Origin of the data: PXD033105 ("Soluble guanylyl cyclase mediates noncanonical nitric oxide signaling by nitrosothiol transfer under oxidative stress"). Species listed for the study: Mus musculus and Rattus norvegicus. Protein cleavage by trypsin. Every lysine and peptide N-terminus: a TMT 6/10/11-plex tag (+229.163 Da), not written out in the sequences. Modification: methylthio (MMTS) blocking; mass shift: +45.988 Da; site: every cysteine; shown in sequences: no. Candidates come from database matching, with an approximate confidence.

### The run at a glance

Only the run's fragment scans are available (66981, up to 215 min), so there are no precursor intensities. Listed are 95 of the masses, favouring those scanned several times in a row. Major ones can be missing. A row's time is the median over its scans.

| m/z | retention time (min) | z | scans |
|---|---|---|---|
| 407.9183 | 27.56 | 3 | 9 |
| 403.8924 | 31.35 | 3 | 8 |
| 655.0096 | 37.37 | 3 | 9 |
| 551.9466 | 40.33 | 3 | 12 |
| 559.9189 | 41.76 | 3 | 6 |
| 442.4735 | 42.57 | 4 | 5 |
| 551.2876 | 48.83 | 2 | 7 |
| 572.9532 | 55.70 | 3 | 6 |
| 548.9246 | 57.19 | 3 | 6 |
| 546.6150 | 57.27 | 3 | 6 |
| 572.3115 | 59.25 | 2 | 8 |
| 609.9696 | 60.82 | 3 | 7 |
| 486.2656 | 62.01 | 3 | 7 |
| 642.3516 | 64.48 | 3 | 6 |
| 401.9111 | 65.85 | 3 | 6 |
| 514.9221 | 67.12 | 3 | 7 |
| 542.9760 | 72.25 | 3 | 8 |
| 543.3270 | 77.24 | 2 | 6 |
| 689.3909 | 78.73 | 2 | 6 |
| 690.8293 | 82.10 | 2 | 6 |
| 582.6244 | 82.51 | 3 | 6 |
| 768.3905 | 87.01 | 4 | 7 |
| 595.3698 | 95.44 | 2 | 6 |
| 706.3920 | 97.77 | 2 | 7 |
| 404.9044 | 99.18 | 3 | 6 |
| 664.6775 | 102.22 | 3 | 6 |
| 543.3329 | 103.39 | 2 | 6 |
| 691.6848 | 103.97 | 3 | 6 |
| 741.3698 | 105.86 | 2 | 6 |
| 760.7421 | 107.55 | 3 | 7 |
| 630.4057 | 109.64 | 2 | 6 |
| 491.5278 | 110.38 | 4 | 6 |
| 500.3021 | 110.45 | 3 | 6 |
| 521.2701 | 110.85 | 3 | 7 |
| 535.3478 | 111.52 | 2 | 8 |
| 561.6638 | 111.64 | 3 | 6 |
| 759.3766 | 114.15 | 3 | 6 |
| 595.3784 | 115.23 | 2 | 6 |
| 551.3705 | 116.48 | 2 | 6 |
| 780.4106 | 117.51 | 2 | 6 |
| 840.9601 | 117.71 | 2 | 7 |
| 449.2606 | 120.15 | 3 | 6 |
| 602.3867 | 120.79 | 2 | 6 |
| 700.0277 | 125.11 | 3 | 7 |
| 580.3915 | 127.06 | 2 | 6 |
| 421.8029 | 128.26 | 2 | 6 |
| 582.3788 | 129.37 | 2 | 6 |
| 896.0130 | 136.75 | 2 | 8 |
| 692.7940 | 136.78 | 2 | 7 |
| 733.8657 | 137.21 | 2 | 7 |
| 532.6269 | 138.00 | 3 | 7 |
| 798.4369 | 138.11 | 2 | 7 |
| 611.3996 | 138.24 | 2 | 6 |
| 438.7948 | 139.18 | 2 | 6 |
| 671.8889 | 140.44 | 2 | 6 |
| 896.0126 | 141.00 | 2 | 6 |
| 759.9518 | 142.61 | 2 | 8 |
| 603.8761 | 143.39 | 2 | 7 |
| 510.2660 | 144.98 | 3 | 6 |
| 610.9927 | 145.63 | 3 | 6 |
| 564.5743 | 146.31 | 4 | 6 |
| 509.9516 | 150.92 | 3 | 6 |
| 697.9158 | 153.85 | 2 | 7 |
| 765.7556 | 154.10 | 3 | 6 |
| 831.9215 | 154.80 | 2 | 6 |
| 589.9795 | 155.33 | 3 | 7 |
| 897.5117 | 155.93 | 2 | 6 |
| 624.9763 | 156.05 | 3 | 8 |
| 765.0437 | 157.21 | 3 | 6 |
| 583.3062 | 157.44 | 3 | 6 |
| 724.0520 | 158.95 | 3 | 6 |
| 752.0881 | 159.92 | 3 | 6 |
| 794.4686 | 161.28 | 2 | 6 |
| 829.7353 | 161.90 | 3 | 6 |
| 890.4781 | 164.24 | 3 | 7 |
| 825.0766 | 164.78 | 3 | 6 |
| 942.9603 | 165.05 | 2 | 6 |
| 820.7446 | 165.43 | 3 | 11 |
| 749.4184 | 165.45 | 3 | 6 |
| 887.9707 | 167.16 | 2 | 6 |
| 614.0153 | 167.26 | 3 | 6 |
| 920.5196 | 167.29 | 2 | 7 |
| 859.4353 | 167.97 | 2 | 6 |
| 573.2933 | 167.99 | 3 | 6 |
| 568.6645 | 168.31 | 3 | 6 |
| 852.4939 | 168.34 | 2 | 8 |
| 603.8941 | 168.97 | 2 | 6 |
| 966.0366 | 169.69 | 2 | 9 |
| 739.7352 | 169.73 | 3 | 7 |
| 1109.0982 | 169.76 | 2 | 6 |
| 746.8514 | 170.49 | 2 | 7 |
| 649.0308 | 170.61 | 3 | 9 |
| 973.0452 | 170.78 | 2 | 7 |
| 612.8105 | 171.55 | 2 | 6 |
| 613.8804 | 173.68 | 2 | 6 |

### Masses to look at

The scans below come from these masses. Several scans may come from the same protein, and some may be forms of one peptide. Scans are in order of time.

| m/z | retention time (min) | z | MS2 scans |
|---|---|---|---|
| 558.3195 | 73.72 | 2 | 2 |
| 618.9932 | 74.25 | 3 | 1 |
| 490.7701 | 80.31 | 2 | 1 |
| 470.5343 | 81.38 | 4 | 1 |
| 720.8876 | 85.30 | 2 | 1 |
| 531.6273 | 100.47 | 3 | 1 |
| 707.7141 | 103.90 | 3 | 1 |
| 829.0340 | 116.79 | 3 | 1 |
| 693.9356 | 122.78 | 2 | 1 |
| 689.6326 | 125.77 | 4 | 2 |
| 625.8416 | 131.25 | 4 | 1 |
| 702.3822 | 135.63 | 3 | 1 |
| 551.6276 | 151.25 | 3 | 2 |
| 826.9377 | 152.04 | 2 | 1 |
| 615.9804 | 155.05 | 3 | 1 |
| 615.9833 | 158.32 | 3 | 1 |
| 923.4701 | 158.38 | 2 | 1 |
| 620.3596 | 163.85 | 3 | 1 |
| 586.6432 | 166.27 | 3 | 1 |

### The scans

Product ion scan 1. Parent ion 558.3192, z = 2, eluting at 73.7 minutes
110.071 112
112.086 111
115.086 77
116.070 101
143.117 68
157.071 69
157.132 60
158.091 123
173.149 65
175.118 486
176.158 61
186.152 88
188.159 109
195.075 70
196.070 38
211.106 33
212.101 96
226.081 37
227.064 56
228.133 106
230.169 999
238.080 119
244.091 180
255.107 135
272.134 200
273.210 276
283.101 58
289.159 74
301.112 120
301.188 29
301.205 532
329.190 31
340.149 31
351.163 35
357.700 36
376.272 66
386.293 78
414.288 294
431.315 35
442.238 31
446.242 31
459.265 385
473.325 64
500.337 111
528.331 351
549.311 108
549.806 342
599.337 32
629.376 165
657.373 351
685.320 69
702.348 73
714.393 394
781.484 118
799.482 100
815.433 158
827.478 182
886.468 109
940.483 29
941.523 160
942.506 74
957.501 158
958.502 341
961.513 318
Possible sequences: {"ALNEGINR": 0.99}
Source protein: Pleckstrin homology domain containing O2 (Plekho2, D3Z9K4, Rattus norvegicus)
Fragment annotation:
110.071 112 none
112.086 111 imm R-NH3
115.086 77 none
116.070 101 none
143.117 68 none
157.071 69 none
157.132 60 none
158.091 123 y1-NH3
173.149 65 none
175.118 486 y1
176.158 61 none
186.152 88 none
188.159 109 none
195.075 70 none
196.070 38 none
211.106 33 none
212.101 96 none
226.081 37 internal-NE-H2O
227.064 56 none
228.133 106 internal-LN
230.169 999 intact tag
238.080 119 none
244.091 180 internal-NE
255.107 135 none
272.134 200 y2-NH3
273.210 276 a1
283.101 58 internal-NEG-H2O
289.159 74 y2
301.112 120 internal-NEG
301.188 29 none
301.205 532 b1
329.190 31 none
340.149 31 none
351.163 35 none
357.700 36 none
376.272 66 none
386.293 78 a2
414.288 294 b2
431.315 35 none
442.238 31 y4-NH3
446.242 31 none
459.265 385 y4
473.325 64 none
500.337 111 a3
528.331 351 b3
549.311 108 prec-H2O++
549.806 342 prec-NH3++
599.337 32 none
629.376 165 a4
657.373 351 b4
685.320 69 y6-NH3
702.348 73 y6
714.393 394 b5
781.484 118 none
799.482 100 a6
815.433 158 y7
827.478 182 b6
886.468 109 none
940.483 29 none
941.523 160 b7
942.506 74 none
957.501 158 none
958.502 341 none
961.513 318 none

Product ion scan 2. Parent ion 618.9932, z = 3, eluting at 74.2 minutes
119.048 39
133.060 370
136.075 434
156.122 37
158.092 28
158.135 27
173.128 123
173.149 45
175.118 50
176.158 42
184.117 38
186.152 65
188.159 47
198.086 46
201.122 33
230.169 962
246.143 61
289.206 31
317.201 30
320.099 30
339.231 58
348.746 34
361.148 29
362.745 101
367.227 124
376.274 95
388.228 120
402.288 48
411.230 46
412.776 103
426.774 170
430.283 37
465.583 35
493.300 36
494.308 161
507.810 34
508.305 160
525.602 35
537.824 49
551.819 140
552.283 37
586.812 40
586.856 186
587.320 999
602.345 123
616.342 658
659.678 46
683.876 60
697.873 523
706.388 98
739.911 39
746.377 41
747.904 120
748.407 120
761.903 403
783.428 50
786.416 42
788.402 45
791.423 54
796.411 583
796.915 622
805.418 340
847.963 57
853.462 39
Possible sequences: {"HKQYSEYQSIN": 0.99}
Source protein: Glycosylated lysosomal membrane protein (Glmp, Q68FV6, Rattus norvegicus)
Fragment annotation:
119.048 39 none
133.060 370 y1
136.075 434 imm Y
156.122 37 none
158.092 28 none
158.135 27 none
173.128 123 internal-SI-CO
173.149 45 none
175.118 50 none
176.158 42 none
184.117 38 b1++
186.152 65 none
188.159 47 none
198.086 46 none
201.122 33 internal-SI
230.169 962 intact tag
246.143 61 y2
289.206 31 none
317.201 30 none
320.099 30 none
339.231 58 a1
348.746 34 none
361.148 29 none
362.745 101 b2++
367.227 124 b1
376.274 95 none
388.228 120 none
402.288 48 none
411.230 46 none
412.776 103 none
426.774 170 b3++
430.283 37 none
465.583 35 none
493.300 36 none
494.308 161 none
507.810 34 none
508.305 160 b4++
525.602 35 none
537.824 49 none
551.819 140 b5++
552.283 37 none
586.812 40 none
586.856 186 none
587.320 999 none
602.345 123 none
616.342 658 b6++
659.678 46 none
683.876 60 none
697.873 523 b7++
706.388 98 none
739.911 39 none
746.377 41 none
747.904 120 none
748.407 120 none
761.903 403 b8++
783.428 50 none
786.416 42 none
788.402 45 none
791.423 54 none
796.411 583 b9-H2O++
796.915 622 b9-H2O++ isotope
805.418 340 b9++
847.963 57 none
853.462 39 none

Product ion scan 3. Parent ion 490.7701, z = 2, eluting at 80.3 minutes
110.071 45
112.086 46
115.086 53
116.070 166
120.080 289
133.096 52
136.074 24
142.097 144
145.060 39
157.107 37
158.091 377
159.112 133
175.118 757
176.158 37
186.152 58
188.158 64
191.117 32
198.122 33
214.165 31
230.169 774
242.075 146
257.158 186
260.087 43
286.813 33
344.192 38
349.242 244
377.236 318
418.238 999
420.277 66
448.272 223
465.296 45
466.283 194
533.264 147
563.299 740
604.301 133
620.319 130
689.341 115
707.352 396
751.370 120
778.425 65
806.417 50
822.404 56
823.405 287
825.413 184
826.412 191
Possible sequences: {"FADGSVR": 0.99}
Source protein: Succinate dehydrogenase [ubiquinone] flavoprotein subunit, mitochondrial (Sdha, Q920L2, Rattus norvegicus)
Fragment annotation:
110.071 45 none
112.086 46 imm R-NH3
115.086 53 none
116.070 166 none
120.080 289 imm F
133.096 52 none
136.074 24 none
142.097 144 none
145.060 39 internal-GS
157.107 37 y1-H2O
158.091 377 y1-NH3
159.112 133 none
175.118 757 y1
176.158 37 none
186.152 58 none
188.158 64 none
191.117 32 none
198.122 33 none
214.165 31 none
230.169 774 intact tag
242.075 146 internal-DGS-H2O
257.158 186 y2-NH3
260.087 43 internal-DGS
286.813 33 none
344.192 38 y3-NH3
349.242 244 a1
377.236 318 b1
418.238 999 y4
420.277 66 a2
448.272 223 b2
465.296 45 none
466.283 194 none
533.264 147 y5
563.299 740 b3
604.301 133 y6
620.319 130 b4
689.341 115 b5-H2O
707.352 396 b5
751.370 120 none
778.425 65 a6
806.417 50 b6
822.404 56 none
823.405 287 none
825.413 184 none
826.412 191 none

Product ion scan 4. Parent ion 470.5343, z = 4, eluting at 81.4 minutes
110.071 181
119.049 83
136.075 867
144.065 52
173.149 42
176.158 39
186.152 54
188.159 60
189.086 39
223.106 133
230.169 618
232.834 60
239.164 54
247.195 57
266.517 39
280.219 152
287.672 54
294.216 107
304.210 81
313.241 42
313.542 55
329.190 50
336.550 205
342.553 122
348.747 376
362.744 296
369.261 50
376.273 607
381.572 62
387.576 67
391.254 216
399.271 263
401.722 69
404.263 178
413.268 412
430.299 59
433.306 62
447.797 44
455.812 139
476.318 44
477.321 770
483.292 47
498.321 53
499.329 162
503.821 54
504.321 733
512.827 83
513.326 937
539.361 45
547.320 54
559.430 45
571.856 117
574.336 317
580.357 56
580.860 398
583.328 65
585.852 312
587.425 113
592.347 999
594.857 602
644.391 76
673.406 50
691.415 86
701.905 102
Possible sequences: {"KHTLSYVDTK": 0.99}
Source protein: Succinate dehydrogenase [ubiquinone] flavoprotein subunit, mitochondrial (Sdha, Q920L2, Rattus norvegicus)
Fragment annotation:
110.071 181 imm H
119.049 83 none
136.075 867 imm Y
144.065 52 none
173.149 42 none
176.158 39 none
186.152 54 none
188.159 60 none
189.086 39 none
223.106 133 none
230.169 618 intact tag
232.834 60 none
239.164 54 y2++
247.195 57 none
266.517 39 none
280.219 152 none
287.672 54 y3-H2O++
294.216 107 b1++
304.210 81 none
313.241 42 none
313.542 55 b4+++
329.190 50 none
336.550 205 none
342.553 122 b5+++
348.747 376 none
362.744 296 b2++
369.261 50 none
376.273 607 y1
381.572 62 none
387.576 67 none
391.254 216 none
399.271 263 none
401.722 69 none
404.263 178 b3-H2O++
413.268 412 b3++
430.299 59 none
433.306 62 none
447.797 44 none
455.812 139 none
476.318 44 none
477.321 770 y2
483.292 47 none
498.321 53 none
499.329 162 none
503.821 54 none
504.321 733 b5-H2O++
512.827 83 none
513.326 937 b5++
539.361 45 none
547.320 54 none
559.430 45 a1
571.856 117 none
574.336 317 y3-H2O
580.357 56 none
580.860 398 none
583.328 65 none
585.852 312 b6-H2O++
587.425 113 b1
592.347 999 y3
594.857 602 b6++
644.391 76 b7++
673.406 50 y4-H2O
691.415 86 y4
701.905 102 b8++

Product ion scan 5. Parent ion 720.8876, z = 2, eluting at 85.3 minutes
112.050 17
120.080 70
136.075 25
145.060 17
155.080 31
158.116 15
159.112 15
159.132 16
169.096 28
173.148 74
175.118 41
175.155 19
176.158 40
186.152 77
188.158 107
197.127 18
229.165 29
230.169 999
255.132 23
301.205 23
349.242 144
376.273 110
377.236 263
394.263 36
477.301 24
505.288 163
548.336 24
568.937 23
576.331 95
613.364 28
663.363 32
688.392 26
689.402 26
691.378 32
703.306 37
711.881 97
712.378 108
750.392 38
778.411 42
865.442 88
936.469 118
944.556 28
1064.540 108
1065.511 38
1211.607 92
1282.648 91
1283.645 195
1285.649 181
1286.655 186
Possible sequences: {"FQASSGEEK": 0.99}
Source protein: Pleckstrin homology domain containing O2 (Plekho2, D3Z9K4, Rattus norvegicus)
Fragment annotation:
112.050 17 none
120.080 70 imm F
136.075 25 none
145.060 17 none
155.080 31 none
158.116 15 none
159.112 15 none
159.132 16 none
169.096 28 none
173.148 74 none
175.118 41 none
175.155 19 none
176.158 40 none
186.152 77 none
188.158 107 none
197.127 18 none
229.165 29 none
230.169 999 intact tag
255.132 23 none
301.205 23 none
349.242 144 a1
376.273 110 y1
377.236 263 b1
394.263 36 none
477.301 24 a2
505.288 163 b2
548.336 24 a3
568.937 23 none
576.331 95 b3
613.364 28 none
663.363 32 b4
688.392 26 none
689.402 26 none
691.378 32 y4
703.306 37 none
711.881 97 prec-H2O++
712.378 108 prec-NH3++
750.392 38 b5
778.411 42 y5
865.442 88 y6
936.469 118 none
944.556 28 none
1064.540 108 y8
1065.511 38 b8
1211.607 92 none
1282.648 91 none
1283.645 195 none
1285.649 181 none
1286.655 186 none

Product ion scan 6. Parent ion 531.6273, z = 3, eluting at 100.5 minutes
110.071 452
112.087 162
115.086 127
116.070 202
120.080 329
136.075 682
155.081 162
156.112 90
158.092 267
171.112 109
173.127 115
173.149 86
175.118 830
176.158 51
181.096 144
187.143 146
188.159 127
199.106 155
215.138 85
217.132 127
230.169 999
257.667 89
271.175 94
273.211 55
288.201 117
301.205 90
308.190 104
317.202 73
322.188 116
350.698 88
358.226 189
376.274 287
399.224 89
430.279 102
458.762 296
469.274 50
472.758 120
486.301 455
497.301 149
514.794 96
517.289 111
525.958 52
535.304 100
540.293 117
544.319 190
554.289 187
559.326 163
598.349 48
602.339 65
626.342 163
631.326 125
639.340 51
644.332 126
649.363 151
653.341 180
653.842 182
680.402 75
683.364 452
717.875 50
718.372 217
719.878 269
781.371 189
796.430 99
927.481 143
Possible sequences: {"QREGPFYPTLR": 0.99}
Source protein: Malignant T-cell-amplified sequence 1 (Mcts1, Q4G009, Rattus norvegicus)
Fragment annotation:
110.071 452 none
112.087 162 imm R-NH3
115.086 127 none
116.070 202 none
120.080 329 imm F
136.075 682 imm Y
155.081 162 internal-GP
156.112 90 none
158.092 267 y1-NH3
171.112 109 internal-PT-CO
173.127 115 none
173.149 86 none
175.118 830 y1
176.158 51 none
181.096 144 internal-PT-H2O
187.143 146 internal-TL-CO
188.159 127 none
199.106 155 internal-PT
215.138 85 internal-TL
217.132 127 none
230.169 999 intact tag
257.667 89 b2++
271.175 94 y2-NH3
273.211 55 none
288.201 117 y2
301.205 90 none
308.190 104 none
317.202 73 none
322.188 116 b3++
350.698 88 b4++
358.226 189 b1
376.274 287 none
399.224 89 b5++
430.279 102 none
458.762 296 none
469.274 50 y4-NH3
472.758 120 b6++
486.301 455 y4
497.301 149 b2-NH3
514.794 96 none
517.289 111 none
525.958 52 none
535.304 100 none
540.293 117 none
544.319 190 none
554.289 187 b7++
559.326 163 none
598.349 48 none
602.339 65 none
626.342 163 b3-NH3
631.326 125 none
639.340 51 none
644.332 126 b9-H2O++
649.363 151 y5
653.341 180 b9++
653.842 182 b9++ isotope
680.402 75 none
683.364 452 b4-NH3
717.875 50 none
718.372 217 none
719.878 269 none
781.371 189 none
796.430 99 y6
927.481 143 b6-NH3

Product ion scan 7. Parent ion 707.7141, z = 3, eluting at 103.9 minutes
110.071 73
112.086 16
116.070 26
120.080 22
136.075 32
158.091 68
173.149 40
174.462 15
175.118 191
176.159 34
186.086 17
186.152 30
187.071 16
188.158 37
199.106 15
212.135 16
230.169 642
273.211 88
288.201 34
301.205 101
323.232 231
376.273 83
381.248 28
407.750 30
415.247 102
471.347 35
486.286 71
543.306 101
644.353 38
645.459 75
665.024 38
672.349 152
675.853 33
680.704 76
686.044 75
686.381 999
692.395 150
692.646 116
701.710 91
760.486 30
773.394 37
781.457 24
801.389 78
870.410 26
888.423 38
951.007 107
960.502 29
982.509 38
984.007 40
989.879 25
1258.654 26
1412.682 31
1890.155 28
Possible sequences: {"ANAGEESVM(ox)NLDKLR": 0.99}
Source protein: Succinate dehydrogenase [ubiquinone] flavoprotein subunit, mitochondrial (Sdha, Q920L2, Rattus norvegicus)
Fragment annotation:
110.071 73 none
112.086 16 imm R-NH3
116.070 26 none
120.080 22 none
136.075 32 none
158.091 68 y1-NH3
173.149 40 none
174.462 15 none
175.118 191 y1
176.159 34 none
186.086 17 none
186.152 30 none
187.071 16 none
188.158 37 none
199.106 15 none
212.135 16 none
230.169 642 intact tag
273.211 88 a1
288.201 34 y2
301.205 101 b1
323.232 231 y3++
376.273 83 none
381.248 28 none
407.750 30 none
415.247 102 b2
471.347 35 none
486.286 71 b3
543.306 101 b4
644.353 38 a5
645.459 75 y3
665.024 38 none
672.349 152 b5
675.853 33 none
680.704 76 none
686.044 75 none
686.381 999 prec-CH4SO+++
692.395 150 none
692.646 116 none
701.710 91 prec-H2O+++
760.486 30 y4
773.394 37 a6
781.457 24 none
801.389 78 b6
870.410 26 b7-H2O
888.423 38 b7
951.007 107 none
960.502 29 none
982.509 38 none
984.007 40 none
989.879 25 none
1258.654 26 none
1412.682 31 b12-CH4SO
1890.155 28 none

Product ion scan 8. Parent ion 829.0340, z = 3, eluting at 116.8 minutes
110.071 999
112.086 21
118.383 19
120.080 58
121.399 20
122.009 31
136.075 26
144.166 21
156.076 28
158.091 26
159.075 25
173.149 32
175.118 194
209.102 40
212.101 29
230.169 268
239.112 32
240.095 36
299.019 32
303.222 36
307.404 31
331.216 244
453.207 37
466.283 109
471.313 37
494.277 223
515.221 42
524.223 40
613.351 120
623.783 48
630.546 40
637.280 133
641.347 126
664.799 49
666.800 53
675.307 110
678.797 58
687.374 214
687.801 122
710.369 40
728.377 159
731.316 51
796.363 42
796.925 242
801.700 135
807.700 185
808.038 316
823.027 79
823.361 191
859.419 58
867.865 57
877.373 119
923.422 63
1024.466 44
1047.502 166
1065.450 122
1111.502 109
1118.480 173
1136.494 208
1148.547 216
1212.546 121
Possible sequences: {"TYFSCTSAHTSTGDGTAM(ox)VTR": 0.99}
Source protein: Succinate dehydrogenase [ubiquinone] flavoprotein subunit, mitochondrial (Sdha, Q920L2, Rattus norvegicus)
Fragment annotation:
110.071 999 imm H
112.086 21 imm R-NH3
118.383 19 none
120.080 58 imm F
121.399 20 none
122.009 31 none
136.075 26 imm Y
144.166 21 none
156.076 28 none
158.091 26 y1-NH3
159.075 25 internal-SA
173.149 32 none
175.118 194 y1
209.102 40 internal-AH
212.101 29 none
230.169 268 intact tag
239.112 32 internal-HT
240.095 36 none
299.019 32 none
303.222 36 a1
307.404 31 none
331.216 244 b1
453.207 37 y9-H2O++
466.283 109 a2
471.313 37 none
494.277 223 b2
515.221 42 none
524.223 40 none
613.351 120 a3
623.783 48 none
630.546 40 none
637.280 133 b9++
641.347 126 b3
664.799 49 none
666.800 53 none
675.307 110 y13++
678.797 58 b10-H2O++
687.374 214 y7-CH4SO
687.801 122 b10++
710.369 40 b4-H2O
728.377 159 b4
731.316 51 b11++
796.363 42 none
796.925 242 none
801.700 135 none
807.700 185 prec-CH4SO+++
808.038 316 prec-CH4SO+++ isotope
823.027 79 prec-H2O+++
823.361 191 prec-NH3+++
859.419 58 y9-CH4SO
867.865 57 b14++
877.373 119 b5
923.422 63 y9
1024.466 44 y10
1047.502 166 y11-CH4SO
1065.450 122 b7
1111.502 109 y11
1118.480 173 b8-H2O
1136.494 208 b8
1148.547 216 y12-CH4SO
1212.546 121 y12

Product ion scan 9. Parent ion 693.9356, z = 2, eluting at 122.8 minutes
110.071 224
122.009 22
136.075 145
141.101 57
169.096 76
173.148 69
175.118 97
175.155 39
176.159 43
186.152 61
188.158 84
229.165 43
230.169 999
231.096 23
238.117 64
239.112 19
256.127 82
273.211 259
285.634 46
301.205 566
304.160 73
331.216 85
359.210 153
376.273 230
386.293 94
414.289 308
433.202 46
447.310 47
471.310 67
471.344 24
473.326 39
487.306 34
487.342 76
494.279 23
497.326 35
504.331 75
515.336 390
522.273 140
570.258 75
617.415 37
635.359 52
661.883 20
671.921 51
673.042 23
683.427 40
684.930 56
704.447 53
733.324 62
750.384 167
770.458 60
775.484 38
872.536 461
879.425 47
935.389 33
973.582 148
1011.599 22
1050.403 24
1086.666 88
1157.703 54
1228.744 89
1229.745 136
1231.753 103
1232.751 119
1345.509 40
Possible sequences: {"ALTPASLQK": 0.99}
Source protein: Anaphase-promoting complex subunit 5 (Anapc5, A1L1K3, Rattus norvegicus)
Fragment annotation:
110.071 224 none
122.009 22 none
136.075 145 none
141.101 57 internal-PA-CO
169.096 76 internal-PA
173.148 69 none
175.118 97 none
175.155 39 none
176.159 43 none
186.152 61 none
188.158 84 none
229.165 43 none
230.169 999 intact tag
231.096 23 none
238.117 64 internal-PAS-H2O
239.112 19 none
256.127 82 internal-PAS
273.211 259 a1
285.634 46 none
301.205 566 b1
304.160 73 none
331.216 85 none
359.210 153 none
376.273 230 y1
386.293 94 a2
414.289 308 b2
433.202 46 none
447.310 47 none
471.310 67 none
471.344 24 none
473.326 39 none
487.306 34 y2-NH3
487.342 76 a3
494.279 23 none
497.326 35 b3-H2O
504.331 75 y2
515.336 390 b3
522.273 140 none
570.258 75 none
617.415 37 y3
635.359 52 none
661.883 20 none
671.921 51 none
673.042 23 none
683.427 40 b5
684.930 56 prec-H2O++
704.447 53 y4
733.324 62 none
750.384 167 none
770.458 60 b6
775.484 38 y5
872.536 461 y6
879.425 47 none
935.389 33 none
973.582 148 y7
1011.599 22 b8
1050.403 24 none
1086.666 88 y8
1157.703 54 none
1228.744 89 none
1229.745 136 none
1231.753 103 none
1232.751 119 none
1345.509 40 none

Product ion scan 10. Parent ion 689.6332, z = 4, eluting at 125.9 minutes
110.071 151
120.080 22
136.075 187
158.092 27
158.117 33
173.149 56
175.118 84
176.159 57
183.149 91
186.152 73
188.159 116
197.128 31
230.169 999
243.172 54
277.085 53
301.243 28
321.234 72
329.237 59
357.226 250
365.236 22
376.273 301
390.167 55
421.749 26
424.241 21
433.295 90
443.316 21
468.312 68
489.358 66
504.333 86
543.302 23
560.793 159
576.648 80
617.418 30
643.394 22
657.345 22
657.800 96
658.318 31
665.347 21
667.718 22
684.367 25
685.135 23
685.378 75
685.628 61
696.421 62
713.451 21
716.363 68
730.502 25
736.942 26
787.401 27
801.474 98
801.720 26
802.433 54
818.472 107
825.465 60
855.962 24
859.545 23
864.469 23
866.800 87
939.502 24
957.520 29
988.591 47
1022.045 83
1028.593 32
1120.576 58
Possible sequences: {"VRIDEYDYSKPIEGQQK": 0.99}
Source protein: Succinate dehydrogenase [ubiquinone] flavoprotein subunit, mitochondrial (Sdha, Q920L2, Rattus norvegicus)
Fragment annotation:
110.071 151 none
120.080 22 none
136.075 187 imm Y
158.092 27 none
158.117 33 none
173.149 56 none
175.118 84 none
176.159 57 none
183.149 91 none
186.152 73 none
188.159 116 none
197.128 31 none
230.169 999 intact tag
243.172 54 b2++
277.085 53 none
301.243 28 a1
321.234 72 none
329.237 59 b1
357.226 250 b4++
365.236 22 none
376.273 301 y1
390.167 55 none
421.749 26 b5++
424.241 21 none
433.295 90 none
443.316 21 none
468.312 68 b2-NH3
489.358 66 none
504.333 86 y2
543.302 23 none
560.793 159 b7++
576.648 80 b10+++
617.418 30 none
643.394 22 none
657.345 22 none
657.800 96 none
658.318 31 none
665.347 21 none
667.718 22 none
684.367 25 none
685.135 23 prec-H2O++++
685.378 75 prec-NH3++++
685.628 61 prec-NH3++++ isotope
696.421 62 b4-NH3
713.451 21 b4
716.363 68 none
730.502 25 none
736.942 26 y9++
787.401 27 none
801.474 98 none
801.720 26 none
802.433 54 none
818.472 107 none
825.465 60 b5-NH3
855.962 24 b10-NH3++
859.545 23 none
864.469 23 b10++
866.800 87 none
939.502 24 none
957.520 29 y12++
988.591 47 none
1022.045 83 y13++
1028.593 32 y7
1120.576 58 b7

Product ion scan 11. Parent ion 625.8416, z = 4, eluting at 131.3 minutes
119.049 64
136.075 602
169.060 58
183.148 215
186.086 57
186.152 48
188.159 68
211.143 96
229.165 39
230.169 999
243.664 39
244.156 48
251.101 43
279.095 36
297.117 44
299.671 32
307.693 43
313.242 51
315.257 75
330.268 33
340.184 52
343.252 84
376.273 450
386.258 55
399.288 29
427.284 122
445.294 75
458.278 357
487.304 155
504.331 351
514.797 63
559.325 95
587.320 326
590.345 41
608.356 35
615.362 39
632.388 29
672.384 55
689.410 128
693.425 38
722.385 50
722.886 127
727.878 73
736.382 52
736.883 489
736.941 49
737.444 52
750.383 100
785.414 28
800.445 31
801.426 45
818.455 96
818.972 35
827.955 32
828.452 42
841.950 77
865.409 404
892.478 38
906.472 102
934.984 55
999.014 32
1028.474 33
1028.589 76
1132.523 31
Compared with scan 10, the neutral mass is about 255.17 Da lighter. Shared peaks include scan 10's y1, y2, y7 and y9++. Shifted by that mass, divided by the ion's charge: scan 10's b4 to 458.278 (b2 here), b7 to 865.409 (b5 here), b10++ to 736.883 (b8++ here).
Possible sequences: {"IDEYDYSKPIEGQQK": 0.99}
Source protein: Succinate dehydrogenase [ubiquinone] flavoprotein subunit, mitochondrial (Sdha, Q920L2, Rattus norvegicus)
Fragment annotation:
119.049 64 none
136.075 602 imm Y
169.060 58 none
183.148 215 internal-PI-CO
186.086 57 internal-GQ
186.152 48 none
188.159 68 none
211.143 96 internal-PI
229.165 39 none
230.169 999 intact tag
243.664 39 none
244.156 48 y2-NH3++
251.101 43 internal-YS
279.095 36 internal-YD
297.117 44 none
299.671 32 none
307.693 43 none
313.242 51 none
315.257 75 a1
330.268 33 none
340.184 52 internal-PIE
343.252 84 b1
376.273 450 y1
386.258 55 none
399.288 29 none
427.284 122 internal-SK-H2O
445.294 75 internal-SK
458.278 357 b2
487.304 155 y2-NH3
504.331 351 y2
514.797 63 y7++
559.325 95 a3
587.320 326 b3
590.345 41 internal-YSK-H2O
608.356 35 internal-YSK
615.362 39 y3-NH3
632.388 29 y3
672.384 55 y4-NH3
689.410 128 y4
693.425 38 y8++
722.385 50 a4
722.886 127 none
727.878 73 b8-H2O++
736.382 52 none
736.883 489 b8++
736.941 49 y9++
737.444 52 y9++ isotope
750.383 100 b4
785.414 28 b9++
800.445 31 y5-H2O
801.426 45 y5-NH3
818.455 96 y5
818.972 35 none
827.955 32 none
828.452 42 none
841.950 77 b10++
865.409 404 b5
892.478 38 none
906.472 102 b11++
934.984 55 b12++
999.014 32 b13++
1028.474 33 b6
1028.589 76 y7
1132.523 31 none

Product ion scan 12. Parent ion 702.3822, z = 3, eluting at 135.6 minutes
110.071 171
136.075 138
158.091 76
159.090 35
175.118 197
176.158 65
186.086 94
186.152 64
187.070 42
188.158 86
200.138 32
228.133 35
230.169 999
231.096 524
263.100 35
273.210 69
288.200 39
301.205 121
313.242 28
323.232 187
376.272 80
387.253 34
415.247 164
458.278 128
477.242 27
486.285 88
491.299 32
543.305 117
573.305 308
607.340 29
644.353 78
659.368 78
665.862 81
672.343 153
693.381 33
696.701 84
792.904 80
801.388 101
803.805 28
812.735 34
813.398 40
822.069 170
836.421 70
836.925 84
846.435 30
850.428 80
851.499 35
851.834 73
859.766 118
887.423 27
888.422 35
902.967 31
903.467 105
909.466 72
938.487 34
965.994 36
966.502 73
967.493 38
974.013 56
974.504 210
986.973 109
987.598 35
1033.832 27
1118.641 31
Against scan 7, this peptide measures about 16.00 Da lighter. Shared peaks include scan 7's b3, b4, b5, b6, b7, y1, y2 and y3++.
Possible sequences: {"ANAGEESVMNLDKLR": 0.99}
Source protein: Succinate dehydrogenase [ubiquinone] flavoprotein subunit, mitochondrial (Sdha, Q920L2, Rattus norvegicus)
Fragment annotation:
110.071 171 none
136.075 138 none
158.091 76 y1-NH3
159.090 35 none
175.118 197 y1
176.158 65 none
186.086 94 none
186.152 64 none
187.070 42 none
188.158 86 none
200.138 32 none
228.133 35 none
230.169 999 intact tag
231.096 524 none
263.100 35 none
273.210 69 a1
288.200 39 y2
301.205 121 b1
313.242 28 none
323.232 187 y3++
376.272 80 none
387.253 34 a2
415.247 164 b2
458.278 128 none
477.242 27 none
486.285 88 b3
491.299 32 none
543.305 117 b4
573.305 308 none
607.340 29 none
644.353 78 a5
659.368 78 none
665.862 81 none
672.343 153 b5
693.381 33 none
696.701 84 prec-NH3+++
792.904 80 none
801.388 101 b6
803.805 28 none
812.735 34 none
813.398 40 none
822.069 170 none
836.421 70 none
836.925 84 none
846.435 30 none
850.428 80 none
851.499 35 none
851.834 73 none
859.766 118 none
887.423 27 none
888.422 35 b7
902.967 31 y14++
903.467 105 none
909.466 72 b13++
938.487 34 none
965.994 36 none
966.502 73 none
967.493 38 none
974.013 56 none
974.504 210 none
986.973 109 none
987.598 35 y6
1033.832 27 none
1118.641 31 y7

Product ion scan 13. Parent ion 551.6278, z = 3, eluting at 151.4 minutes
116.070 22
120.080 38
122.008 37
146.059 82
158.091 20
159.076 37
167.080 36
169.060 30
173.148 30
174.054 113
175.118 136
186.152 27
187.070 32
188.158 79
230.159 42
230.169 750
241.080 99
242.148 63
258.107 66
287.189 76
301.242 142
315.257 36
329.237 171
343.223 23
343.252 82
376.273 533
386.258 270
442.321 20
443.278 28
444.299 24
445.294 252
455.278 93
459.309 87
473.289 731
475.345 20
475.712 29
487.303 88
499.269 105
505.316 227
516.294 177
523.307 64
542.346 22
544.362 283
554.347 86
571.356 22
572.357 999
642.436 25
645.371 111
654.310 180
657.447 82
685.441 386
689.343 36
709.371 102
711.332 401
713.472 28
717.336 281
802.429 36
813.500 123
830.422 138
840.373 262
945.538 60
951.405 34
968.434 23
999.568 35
Possible sequences: {"VGSVLQEGCEK": 0.99}
Source protein: Succinate dehydrogenase [ubiquinone] flavoprotein subunit, mitochondrial (Sdha, Q920L2, Rattus norvegicus)
Fragment annotation:
116.070 22 none
120.080 38 none
122.008 37 none
146.059 82 none
158.091 20 none
159.076 37 internal-EG-CO
167.080 36 none
169.060 30 internal-EG-H2O
173.148 30 none
174.054 113 none
175.118 136 none
186.152 27 none
187.070 32 internal-EG
188.158 79 none
230.159 42 none
230.169 750 intact tag
241.080 99 none
242.148 63 internal-LQ
258.107 66 internal-QE
287.189 76 none
301.242 142 a1
315.257 36 none
329.237 171 b1
343.223 23 none
343.252 82 none
376.273 533 y1
386.258 270 b2
442.321 20 none
443.278 28 none
444.299 24 none
445.294 252 a3
455.278 93 b3-H2O
459.309 87 none
473.289 731 b3
475.345 20 none
475.712 29 y6-H2O++
487.303 88 y2-H2O
499.269 105 none
505.316 227 y2
516.294 177 none
523.307 64 none
542.346 22 none
544.362 283 a4
554.347 86 b4-H2O
571.356 22 none
572.357 999 b4
642.436 25 none
645.371 111 none
654.310 180 y3
657.447 82 a5
685.441 386 b5
689.343 36 none
709.371 102 none
711.332 401 y4
713.472 28 none
717.336 281 none
802.429 36 none
813.500 123 b6
830.422 138 none
840.373 262 y5
945.538 60 none
951.405 34 y6-NH3
968.434 23 y6
999.568 35 b8

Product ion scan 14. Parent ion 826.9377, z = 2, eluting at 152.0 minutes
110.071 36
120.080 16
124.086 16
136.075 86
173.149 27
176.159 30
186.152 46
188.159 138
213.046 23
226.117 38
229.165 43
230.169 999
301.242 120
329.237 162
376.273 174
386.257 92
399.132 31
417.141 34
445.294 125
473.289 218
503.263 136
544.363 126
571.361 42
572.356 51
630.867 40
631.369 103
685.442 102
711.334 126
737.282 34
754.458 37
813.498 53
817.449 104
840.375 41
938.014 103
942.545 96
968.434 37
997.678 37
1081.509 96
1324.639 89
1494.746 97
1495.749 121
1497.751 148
Same neutral mass as scan 13, in a different charge state. Shared peaks include that scan's b3, b4, b5, b6, y1, y4, y5 and y6.
Possible sequences: {"VGSVLQEGCEK": 0.99}
Source protein: Succinate dehydrogenase [ubiquinone] flavoprotein subunit, mitochondrial (Sdha, Q920L2, Rattus norvegicus)
Fragment annotation:
110.071 36 none
120.080 16 none
124.086 16 none
136.075 86 none
173.149 27 none
176.159 30 none
186.152 46 none
188.159 138 none
213.046 23 none
226.117 38 none
229.165 43 none
230.169 999 intact tag
301.242 120 a1
329.237 162 b1
376.273 174 y1
386.257 92 b2
399.132 31 none
417.141 34 none
445.294 125 a3
473.289 218 b3
503.263 136 none
544.363 126 a4
571.361 42 none
572.356 51 b4
630.867 40 none
631.369 103 none
685.442 102 b5
711.334 126 y4
737.282 34 none
754.458 37 none
813.498 53 b6
817.449 104 none
840.375 41 y5
938.014 103 none
942.545 96 b7
968.434 37 y6
997.678 37 none
1081.509 96 y7
1324.639 89 y10
1494.746 97 none
1495.749 121 none
1497.751 148 none

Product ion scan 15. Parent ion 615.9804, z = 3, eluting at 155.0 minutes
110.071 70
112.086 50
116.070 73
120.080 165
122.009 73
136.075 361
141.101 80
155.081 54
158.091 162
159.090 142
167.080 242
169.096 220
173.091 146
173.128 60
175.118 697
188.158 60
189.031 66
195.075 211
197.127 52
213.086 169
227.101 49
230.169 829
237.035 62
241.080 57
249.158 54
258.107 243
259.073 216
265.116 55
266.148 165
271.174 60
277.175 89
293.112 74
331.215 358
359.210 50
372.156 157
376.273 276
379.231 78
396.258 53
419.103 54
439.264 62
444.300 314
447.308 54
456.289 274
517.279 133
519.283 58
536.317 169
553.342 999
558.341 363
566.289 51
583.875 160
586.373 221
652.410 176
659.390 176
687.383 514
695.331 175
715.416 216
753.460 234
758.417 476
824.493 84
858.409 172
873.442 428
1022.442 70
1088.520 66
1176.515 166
Possible sequences: {"TLNEADCATVPPAIR": 0.99}
Source protein: Succinate dehydrogenase [ubiquinone] flavoprotein subunit, mitochondrial (Sdha, Q920L2, Rattus norvegicus)
Fragment annotation:
110.071 70 none
112.086 50 imm R-NH3
116.070 73 none
120.080 165 none
122.009 73 none
136.075 361 none
141.101 80 internal-PA-CO
155.081 54 internal-AT-H2O
158.091 162 y1-NH3
159.090 142 none
167.080 242 none
169.096 220 internal-PA
173.091 146 internal-AT
173.128 60 none
175.118 697 y1
188.158 60 none
189.031 66 none
195.075 211 none
197.127 52 internal-VP
213.086 169 none
227.101 49 none
230.169 829 intact tag
237.035 62 none
241.080 57 none
249.158 54 none
258.107 243 none
259.073 216 none
265.116 55 none
266.148 165 internal-PPA
271.174 60 y2-NH3
277.175 89 y5++
293.112 74 none
331.215 358 b1
359.210 50 none
372.156 157 none
376.273 276 none
379.231 78 internal-PPAI
396.258 53 none
419.103 54 none
439.264 62 y4-NH3
444.300 314 b2
447.308 54 none
456.289 274 y4
517.279 133 none
519.283 58 none
536.317 169 y5-NH3
553.342 999 y5
558.341 363 b3
566.289 51 none
583.875 160 none
586.373 221 none
652.410 176 y6
659.390 176 a4
687.383 514 b4
695.331 175 none
715.416 216 none
753.460 234 y7
758.417 476 b5
824.493 84 y8
858.409 172 none
873.442 428 b6
1022.442 70 b7
1088.520 66 y10
1176.515 166 b9-H2O

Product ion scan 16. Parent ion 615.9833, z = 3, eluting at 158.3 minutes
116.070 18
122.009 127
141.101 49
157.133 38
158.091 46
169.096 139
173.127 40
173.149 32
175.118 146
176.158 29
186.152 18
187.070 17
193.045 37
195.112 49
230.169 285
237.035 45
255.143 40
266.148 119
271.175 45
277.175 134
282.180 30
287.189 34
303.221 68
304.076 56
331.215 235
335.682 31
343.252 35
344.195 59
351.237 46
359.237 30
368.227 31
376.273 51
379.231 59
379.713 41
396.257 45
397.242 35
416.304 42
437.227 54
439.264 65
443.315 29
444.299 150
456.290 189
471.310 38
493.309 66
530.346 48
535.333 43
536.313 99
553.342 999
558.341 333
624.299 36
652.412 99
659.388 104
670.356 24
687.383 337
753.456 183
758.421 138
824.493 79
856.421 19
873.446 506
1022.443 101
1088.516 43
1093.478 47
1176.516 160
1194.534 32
The same precursor as scan 15, but 3 min later. Recurring here: scan 15's y1, y4, y5, y5++, y6, y7, y8 and y10.
Possible sequences: {"TLNEADCATVPPAIR": 0.99}
Source protein: Succinate dehydrogenase [ubiquinone] flavoprotein subunit, mitochondrial (Sdha, Q920L2, Rattus norvegicus)
Fragment annotation:
116.070 18 none
122.009 127 none
141.101 49 internal-PA-CO
157.133 38 none
158.091 46 y1-NH3
169.096 139 internal-PA
173.127 40 none
173.149 32 none
175.118 146 y1
176.158 29 none
186.152 18 none
187.070 17 internal-AD
193.045 37 none
195.112 49 internal-PP
230.169 285 intact tag
237.035 45 none
255.143 40 none
266.148 119 internal-PPA
271.175 45 y2-NH3
277.175 134 y5++
282.180 30 internal-PAI
287.189 34 none
303.221 68 a1
304.076 56 none
331.215 235 b1
335.682 31 none
343.252 35 none
344.195 59 none
351.237 46 none
359.237 30 y3
368.227 31 y7-H2O++
376.273 51 none
379.231 59 internal-PPAI
379.713 41 none
396.257 45 none
397.242 35 none
416.304 42 a2
437.227 54 none
439.264 65 y4-NH3
443.315 29 none
444.299 150 b2
456.290 189 y4
471.310 38 none
493.309 66 none
530.346 48 a3
535.333 43 none
536.313 99 y5-NH3
553.342 999 y5
558.341 333 b3
624.299 36 none
652.412 99 y6
659.388 104 a4
670.356 24 b4-NH3
687.383 337 b4
753.456 183 y7
758.421 138 b5
824.493 79 y8
856.421 19 b6-NH3
873.446 506 b6
1022.443 101 b7
1088.516 43 y10
1093.478 47 b8
1176.516 160 b9-H2O
1194.534 32 b9

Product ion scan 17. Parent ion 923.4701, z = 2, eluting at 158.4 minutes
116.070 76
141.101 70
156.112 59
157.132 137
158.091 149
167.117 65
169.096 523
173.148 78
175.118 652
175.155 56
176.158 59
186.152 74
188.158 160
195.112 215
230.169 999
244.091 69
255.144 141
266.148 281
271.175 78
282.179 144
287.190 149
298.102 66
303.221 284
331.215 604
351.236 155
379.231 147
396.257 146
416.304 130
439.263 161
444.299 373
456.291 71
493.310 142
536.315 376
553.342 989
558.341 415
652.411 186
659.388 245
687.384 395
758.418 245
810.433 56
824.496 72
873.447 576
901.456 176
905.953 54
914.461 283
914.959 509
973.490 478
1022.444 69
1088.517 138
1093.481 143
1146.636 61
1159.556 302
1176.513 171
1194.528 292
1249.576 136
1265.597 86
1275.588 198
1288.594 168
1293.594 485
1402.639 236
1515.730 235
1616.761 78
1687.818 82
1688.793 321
Same neutral mass as scan 16, in a different charge state and at about the same time. The peaks in common include scan 16's b8, b9, y1, y4, y5, y6, y8 and y10.
Possible sequences: {"TLNEADCATVPPAIR": 0.99}
Source protein: Succinate dehydrogenase [ubiquinone] flavoprotein subunit, mitochondrial (Sdha, Q920L2, Rattus norvegicus)
Fragment annotation:
116.070 76 none
141.101 70 internal-PA-CO
156.112 59 none
157.132 137 none
158.091 149 y1-NH3
167.117 65 internal-PP-CO
169.096 523 internal-PA
173.148 78 none
175.118 652 y1
175.155 56 none
176.158 59 none
186.152 74 none
188.158 160 none
195.112 215 internal-PP
230.169 999 intact tag
244.091 69 internal-NE
255.144 141 none
266.148 281 internal-PPA
271.175 78 y2-NH3
282.179 144 internal-PAI
287.190 149 none
298.102 66 none
303.221 284 a1
331.215 604 b1
351.236 155 none
379.231 147 internal-PPAI
396.257 146 none
416.304 130 a2
439.263 161 y4-NH3
444.299 373 b2
456.291 71 y4
493.310 142 none
536.315 376 y5-NH3
553.342 989 y5
558.341 415 b3
652.411 186 y6
659.388 245 a4
687.384 395 b4
758.418 245 b5
810.433 56 none
824.496 72 y8
873.447 576 b6
901.456 176 none
905.953 54 none
914.461 283 prec-H2O++
914.959 509 prec-NH3++
973.490 478 y9
1022.444 69 b7
1088.517 138 y10
1093.481 143 b8
1146.636 61 none
1159.556 302 y11
1176.513 171 b9-H2O
1194.528 292 b9
1249.576 136 none
1265.597 86 a10
1275.588 198 b10-H2O
1288.594 168 y12
1293.594 485 b10
1402.639 236 y13
1515.730 235 y14
1616.761 78 none
1687.818 82 none
1688.793 321 none

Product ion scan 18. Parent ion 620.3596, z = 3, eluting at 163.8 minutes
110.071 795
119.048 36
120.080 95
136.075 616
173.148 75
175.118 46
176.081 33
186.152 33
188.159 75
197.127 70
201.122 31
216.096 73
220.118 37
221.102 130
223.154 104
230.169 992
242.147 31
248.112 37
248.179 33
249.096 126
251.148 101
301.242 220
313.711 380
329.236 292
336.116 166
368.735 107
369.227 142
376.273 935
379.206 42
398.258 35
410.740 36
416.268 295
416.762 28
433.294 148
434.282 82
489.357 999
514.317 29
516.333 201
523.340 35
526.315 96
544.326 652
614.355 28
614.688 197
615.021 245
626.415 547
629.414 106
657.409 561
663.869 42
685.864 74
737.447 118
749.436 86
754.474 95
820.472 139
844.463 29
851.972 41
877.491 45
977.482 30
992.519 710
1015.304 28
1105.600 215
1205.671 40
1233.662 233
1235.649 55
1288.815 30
Possible sequences: {"VSQLYGDLQHLK": 0.99}
Source protein: Succinate dehydrogenase [ubiquinone] flavoprotein subunit, mitochondrial (Sdha, Q920L2, Rattus norvegicus)
Fragment annotation:
110.071 795 imm H
119.048 36 none
120.080 95 none
136.075 616 imm Y
173.148 75 none
175.118 46 none
176.081 33 none
186.152 33 none
188.159 75 none
197.127 70 none
201.122 31 none
216.096 73 internal-SQ
220.118 37 none
221.102 130 none
223.154 104 internal-HL-CO
230.169 992 intact tag
242.147 31 internal-QL
248.112 37 none
248.179 33 none
249.096 126 none
251.148 101 internal-HL
301.242 220 a1
313.711 380 y3++
329.236 292 b1
336.116 166 internal-YGD
368.735 107 none
369.227 142 y4-NH3++
376.273 935 y1
379.206 42 internal-LQH
398.258 35 b2-H2O
410.740 36 none
416.268 295 b2
416.762 28 none
433.294 148 none
434.282 82 y5++
489.357 999 y2
514.317 29 none
516.333 201 a3
523.340 35 none
526.315 96 b3-H2O
544.326 652 b3
614.355 28 prec-H2O+++
614.688 197 prec-NH3+++
615.021 245 prec-NH3+++ isotope
626.415 547 y3
629.414 106 a4
657.409 561 b4
663.869 42 none
685.864 74 b10++
737.447 118 y4-NH3
749.436 86 none
754.474 95 y4
820.472 139 b5
844.463 29 none
851.972 41 none
877.491 45 b6
977.482 30 none
992.519 710 b7
1015.304 28 none
1105.600 215 b8
1205.671 40 a9
1233.662 233 b9
1235.649 55 none
1288.815 30 none

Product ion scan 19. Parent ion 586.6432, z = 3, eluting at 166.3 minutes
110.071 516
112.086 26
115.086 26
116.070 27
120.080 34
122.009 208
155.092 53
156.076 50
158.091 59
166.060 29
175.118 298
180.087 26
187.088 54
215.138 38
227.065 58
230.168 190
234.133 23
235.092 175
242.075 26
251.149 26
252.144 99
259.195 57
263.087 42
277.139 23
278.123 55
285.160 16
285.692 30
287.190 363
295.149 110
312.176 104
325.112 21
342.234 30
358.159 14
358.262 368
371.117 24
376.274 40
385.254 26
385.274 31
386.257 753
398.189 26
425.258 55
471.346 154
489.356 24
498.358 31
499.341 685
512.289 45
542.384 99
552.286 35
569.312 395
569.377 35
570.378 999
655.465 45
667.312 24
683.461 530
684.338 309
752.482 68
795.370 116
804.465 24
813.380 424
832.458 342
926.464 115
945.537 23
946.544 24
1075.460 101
Possible sequences: {"GVIALCIEDGSIHR": 0.99}
Source protein: Succinate dehydrogenase [ubiquinone] flavoprotein subunit, mitochondrial (Sdha, Q920L2, Rattus norvegicus)
Fragment annotation:
110.071 516 imm H
112.086 26 imm R-NH3
115.086 26 none
116.070 27 none
120.080 34 none
122.009 208 none
155.092 53 none
156.076 50 none
158.091 59 y1-NH3
166.060 29 none
175.118 298 y1
180.087 26 none
187.088 54 none
215.138 38 none
227.065 58 none
230.168 190 intact tag
234.133 23 none
235.092 175 internal-LC-CO
242.075 26 none
251.149 26 internal-IH
252.144 99 none
259.195 57 a1
263.087 42 internal-LC
277.139 23 none
278.123 55 none
285.160 16 y5++
285.692 30 none
287.190 363 b1
295.149 110 y2-NH3
312.176 104 y2
325.112 21 none
342.234 30 none
358.159 14 internal-IED
358.262 368 a2
371.117 24 none
376.274 40 none
385.254 26 none
385.274 31 none
386.257 753 b2
398.189 26 y7-H2O++
425.258 55 y3
471.346 154 a3
489.356 24 none
498.358 31 none
499.341 685 b3
512.289 45 y4
542.384 99 a4
552.286 35 y5-NH3
569.312 395 y5
569.377 35 none
570.378 999 b4
655.465 45 a5
667.312 24 y6-NH3
683.461 530 b5
684.338 309 y6
752.482 68 none
795.370 116 y7-H2O
804.465 24 a6
813.380 424 y7
832.458 342 b6
926.464 115 y8
945.537 23 b7
946.544 24 b7 isotope
1075.460 101 y9

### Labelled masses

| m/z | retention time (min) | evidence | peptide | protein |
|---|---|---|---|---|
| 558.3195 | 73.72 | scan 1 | ALNEGINR | Plekho2 |
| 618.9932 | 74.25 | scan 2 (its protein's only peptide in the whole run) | HKQYSEYQSIN | Glmp (rests on one peptide) |
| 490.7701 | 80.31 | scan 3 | FADGSVR | Sdha |
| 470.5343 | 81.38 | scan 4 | KHTLSYVDTK | Sdha |
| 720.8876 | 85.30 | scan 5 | FQASSGEEK | Plekho2 |
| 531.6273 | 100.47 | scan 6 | QREGPFYPTLR | Mcts1 |
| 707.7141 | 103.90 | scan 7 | ANAGEESVM(ox)NLDKLR | Sdha |
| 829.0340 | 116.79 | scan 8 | TYFSCTSAHTSTGDGTAM(ox)VTR | Sdha |
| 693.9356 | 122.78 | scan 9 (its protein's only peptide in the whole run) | ALTPASLQK | Anapc5 (rests on one peptide) |
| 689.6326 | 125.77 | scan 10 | VRIDEYDYSKPIEGQQK | Sdha |
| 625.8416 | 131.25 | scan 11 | IDEYDYSKPIEGQQK | Sdha |
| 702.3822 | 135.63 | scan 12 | ANAGEESVMNLDKLR | Sdha |
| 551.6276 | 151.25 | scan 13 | VGSVLQEGCEK | Sdha |
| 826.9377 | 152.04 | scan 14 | VGSVLQEGCEK | Sdha |
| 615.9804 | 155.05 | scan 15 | TLNEADCATVPPAIR | Sdha |
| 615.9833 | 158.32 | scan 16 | TLNEADCATVPPAIR | Sdha |
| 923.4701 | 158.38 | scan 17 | TLNEADCATVPPAIR | Sdha |
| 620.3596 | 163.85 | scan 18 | VSQLYGDLQHLK | Sdha |
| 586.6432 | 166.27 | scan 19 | GVIALCIEDGSIHR | Sdha |

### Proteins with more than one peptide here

- Scans 1 and 5: 2 peptides of Pleckstrin homology domain containing O2 (Plekho2, D3Z9K4, Rattus norvegicus). These scans cover residues 99-107 and 113-120 of its 494 residues.
- Scans 3, 4, 7, 8, 10, 11, 12, 13, 14, 15, 16, 17, 18 and 19: 10 peptides of Succinate dehydrogenase [ubiquinone] flavoprotein subunit, mitochondrial (Sdha, Q920L2, Rattus norvegicus). These scans cover residues 225-238, 254-274, 478-499, 520-542, 591-607, 616-625 and 640-654 of its 656 residues.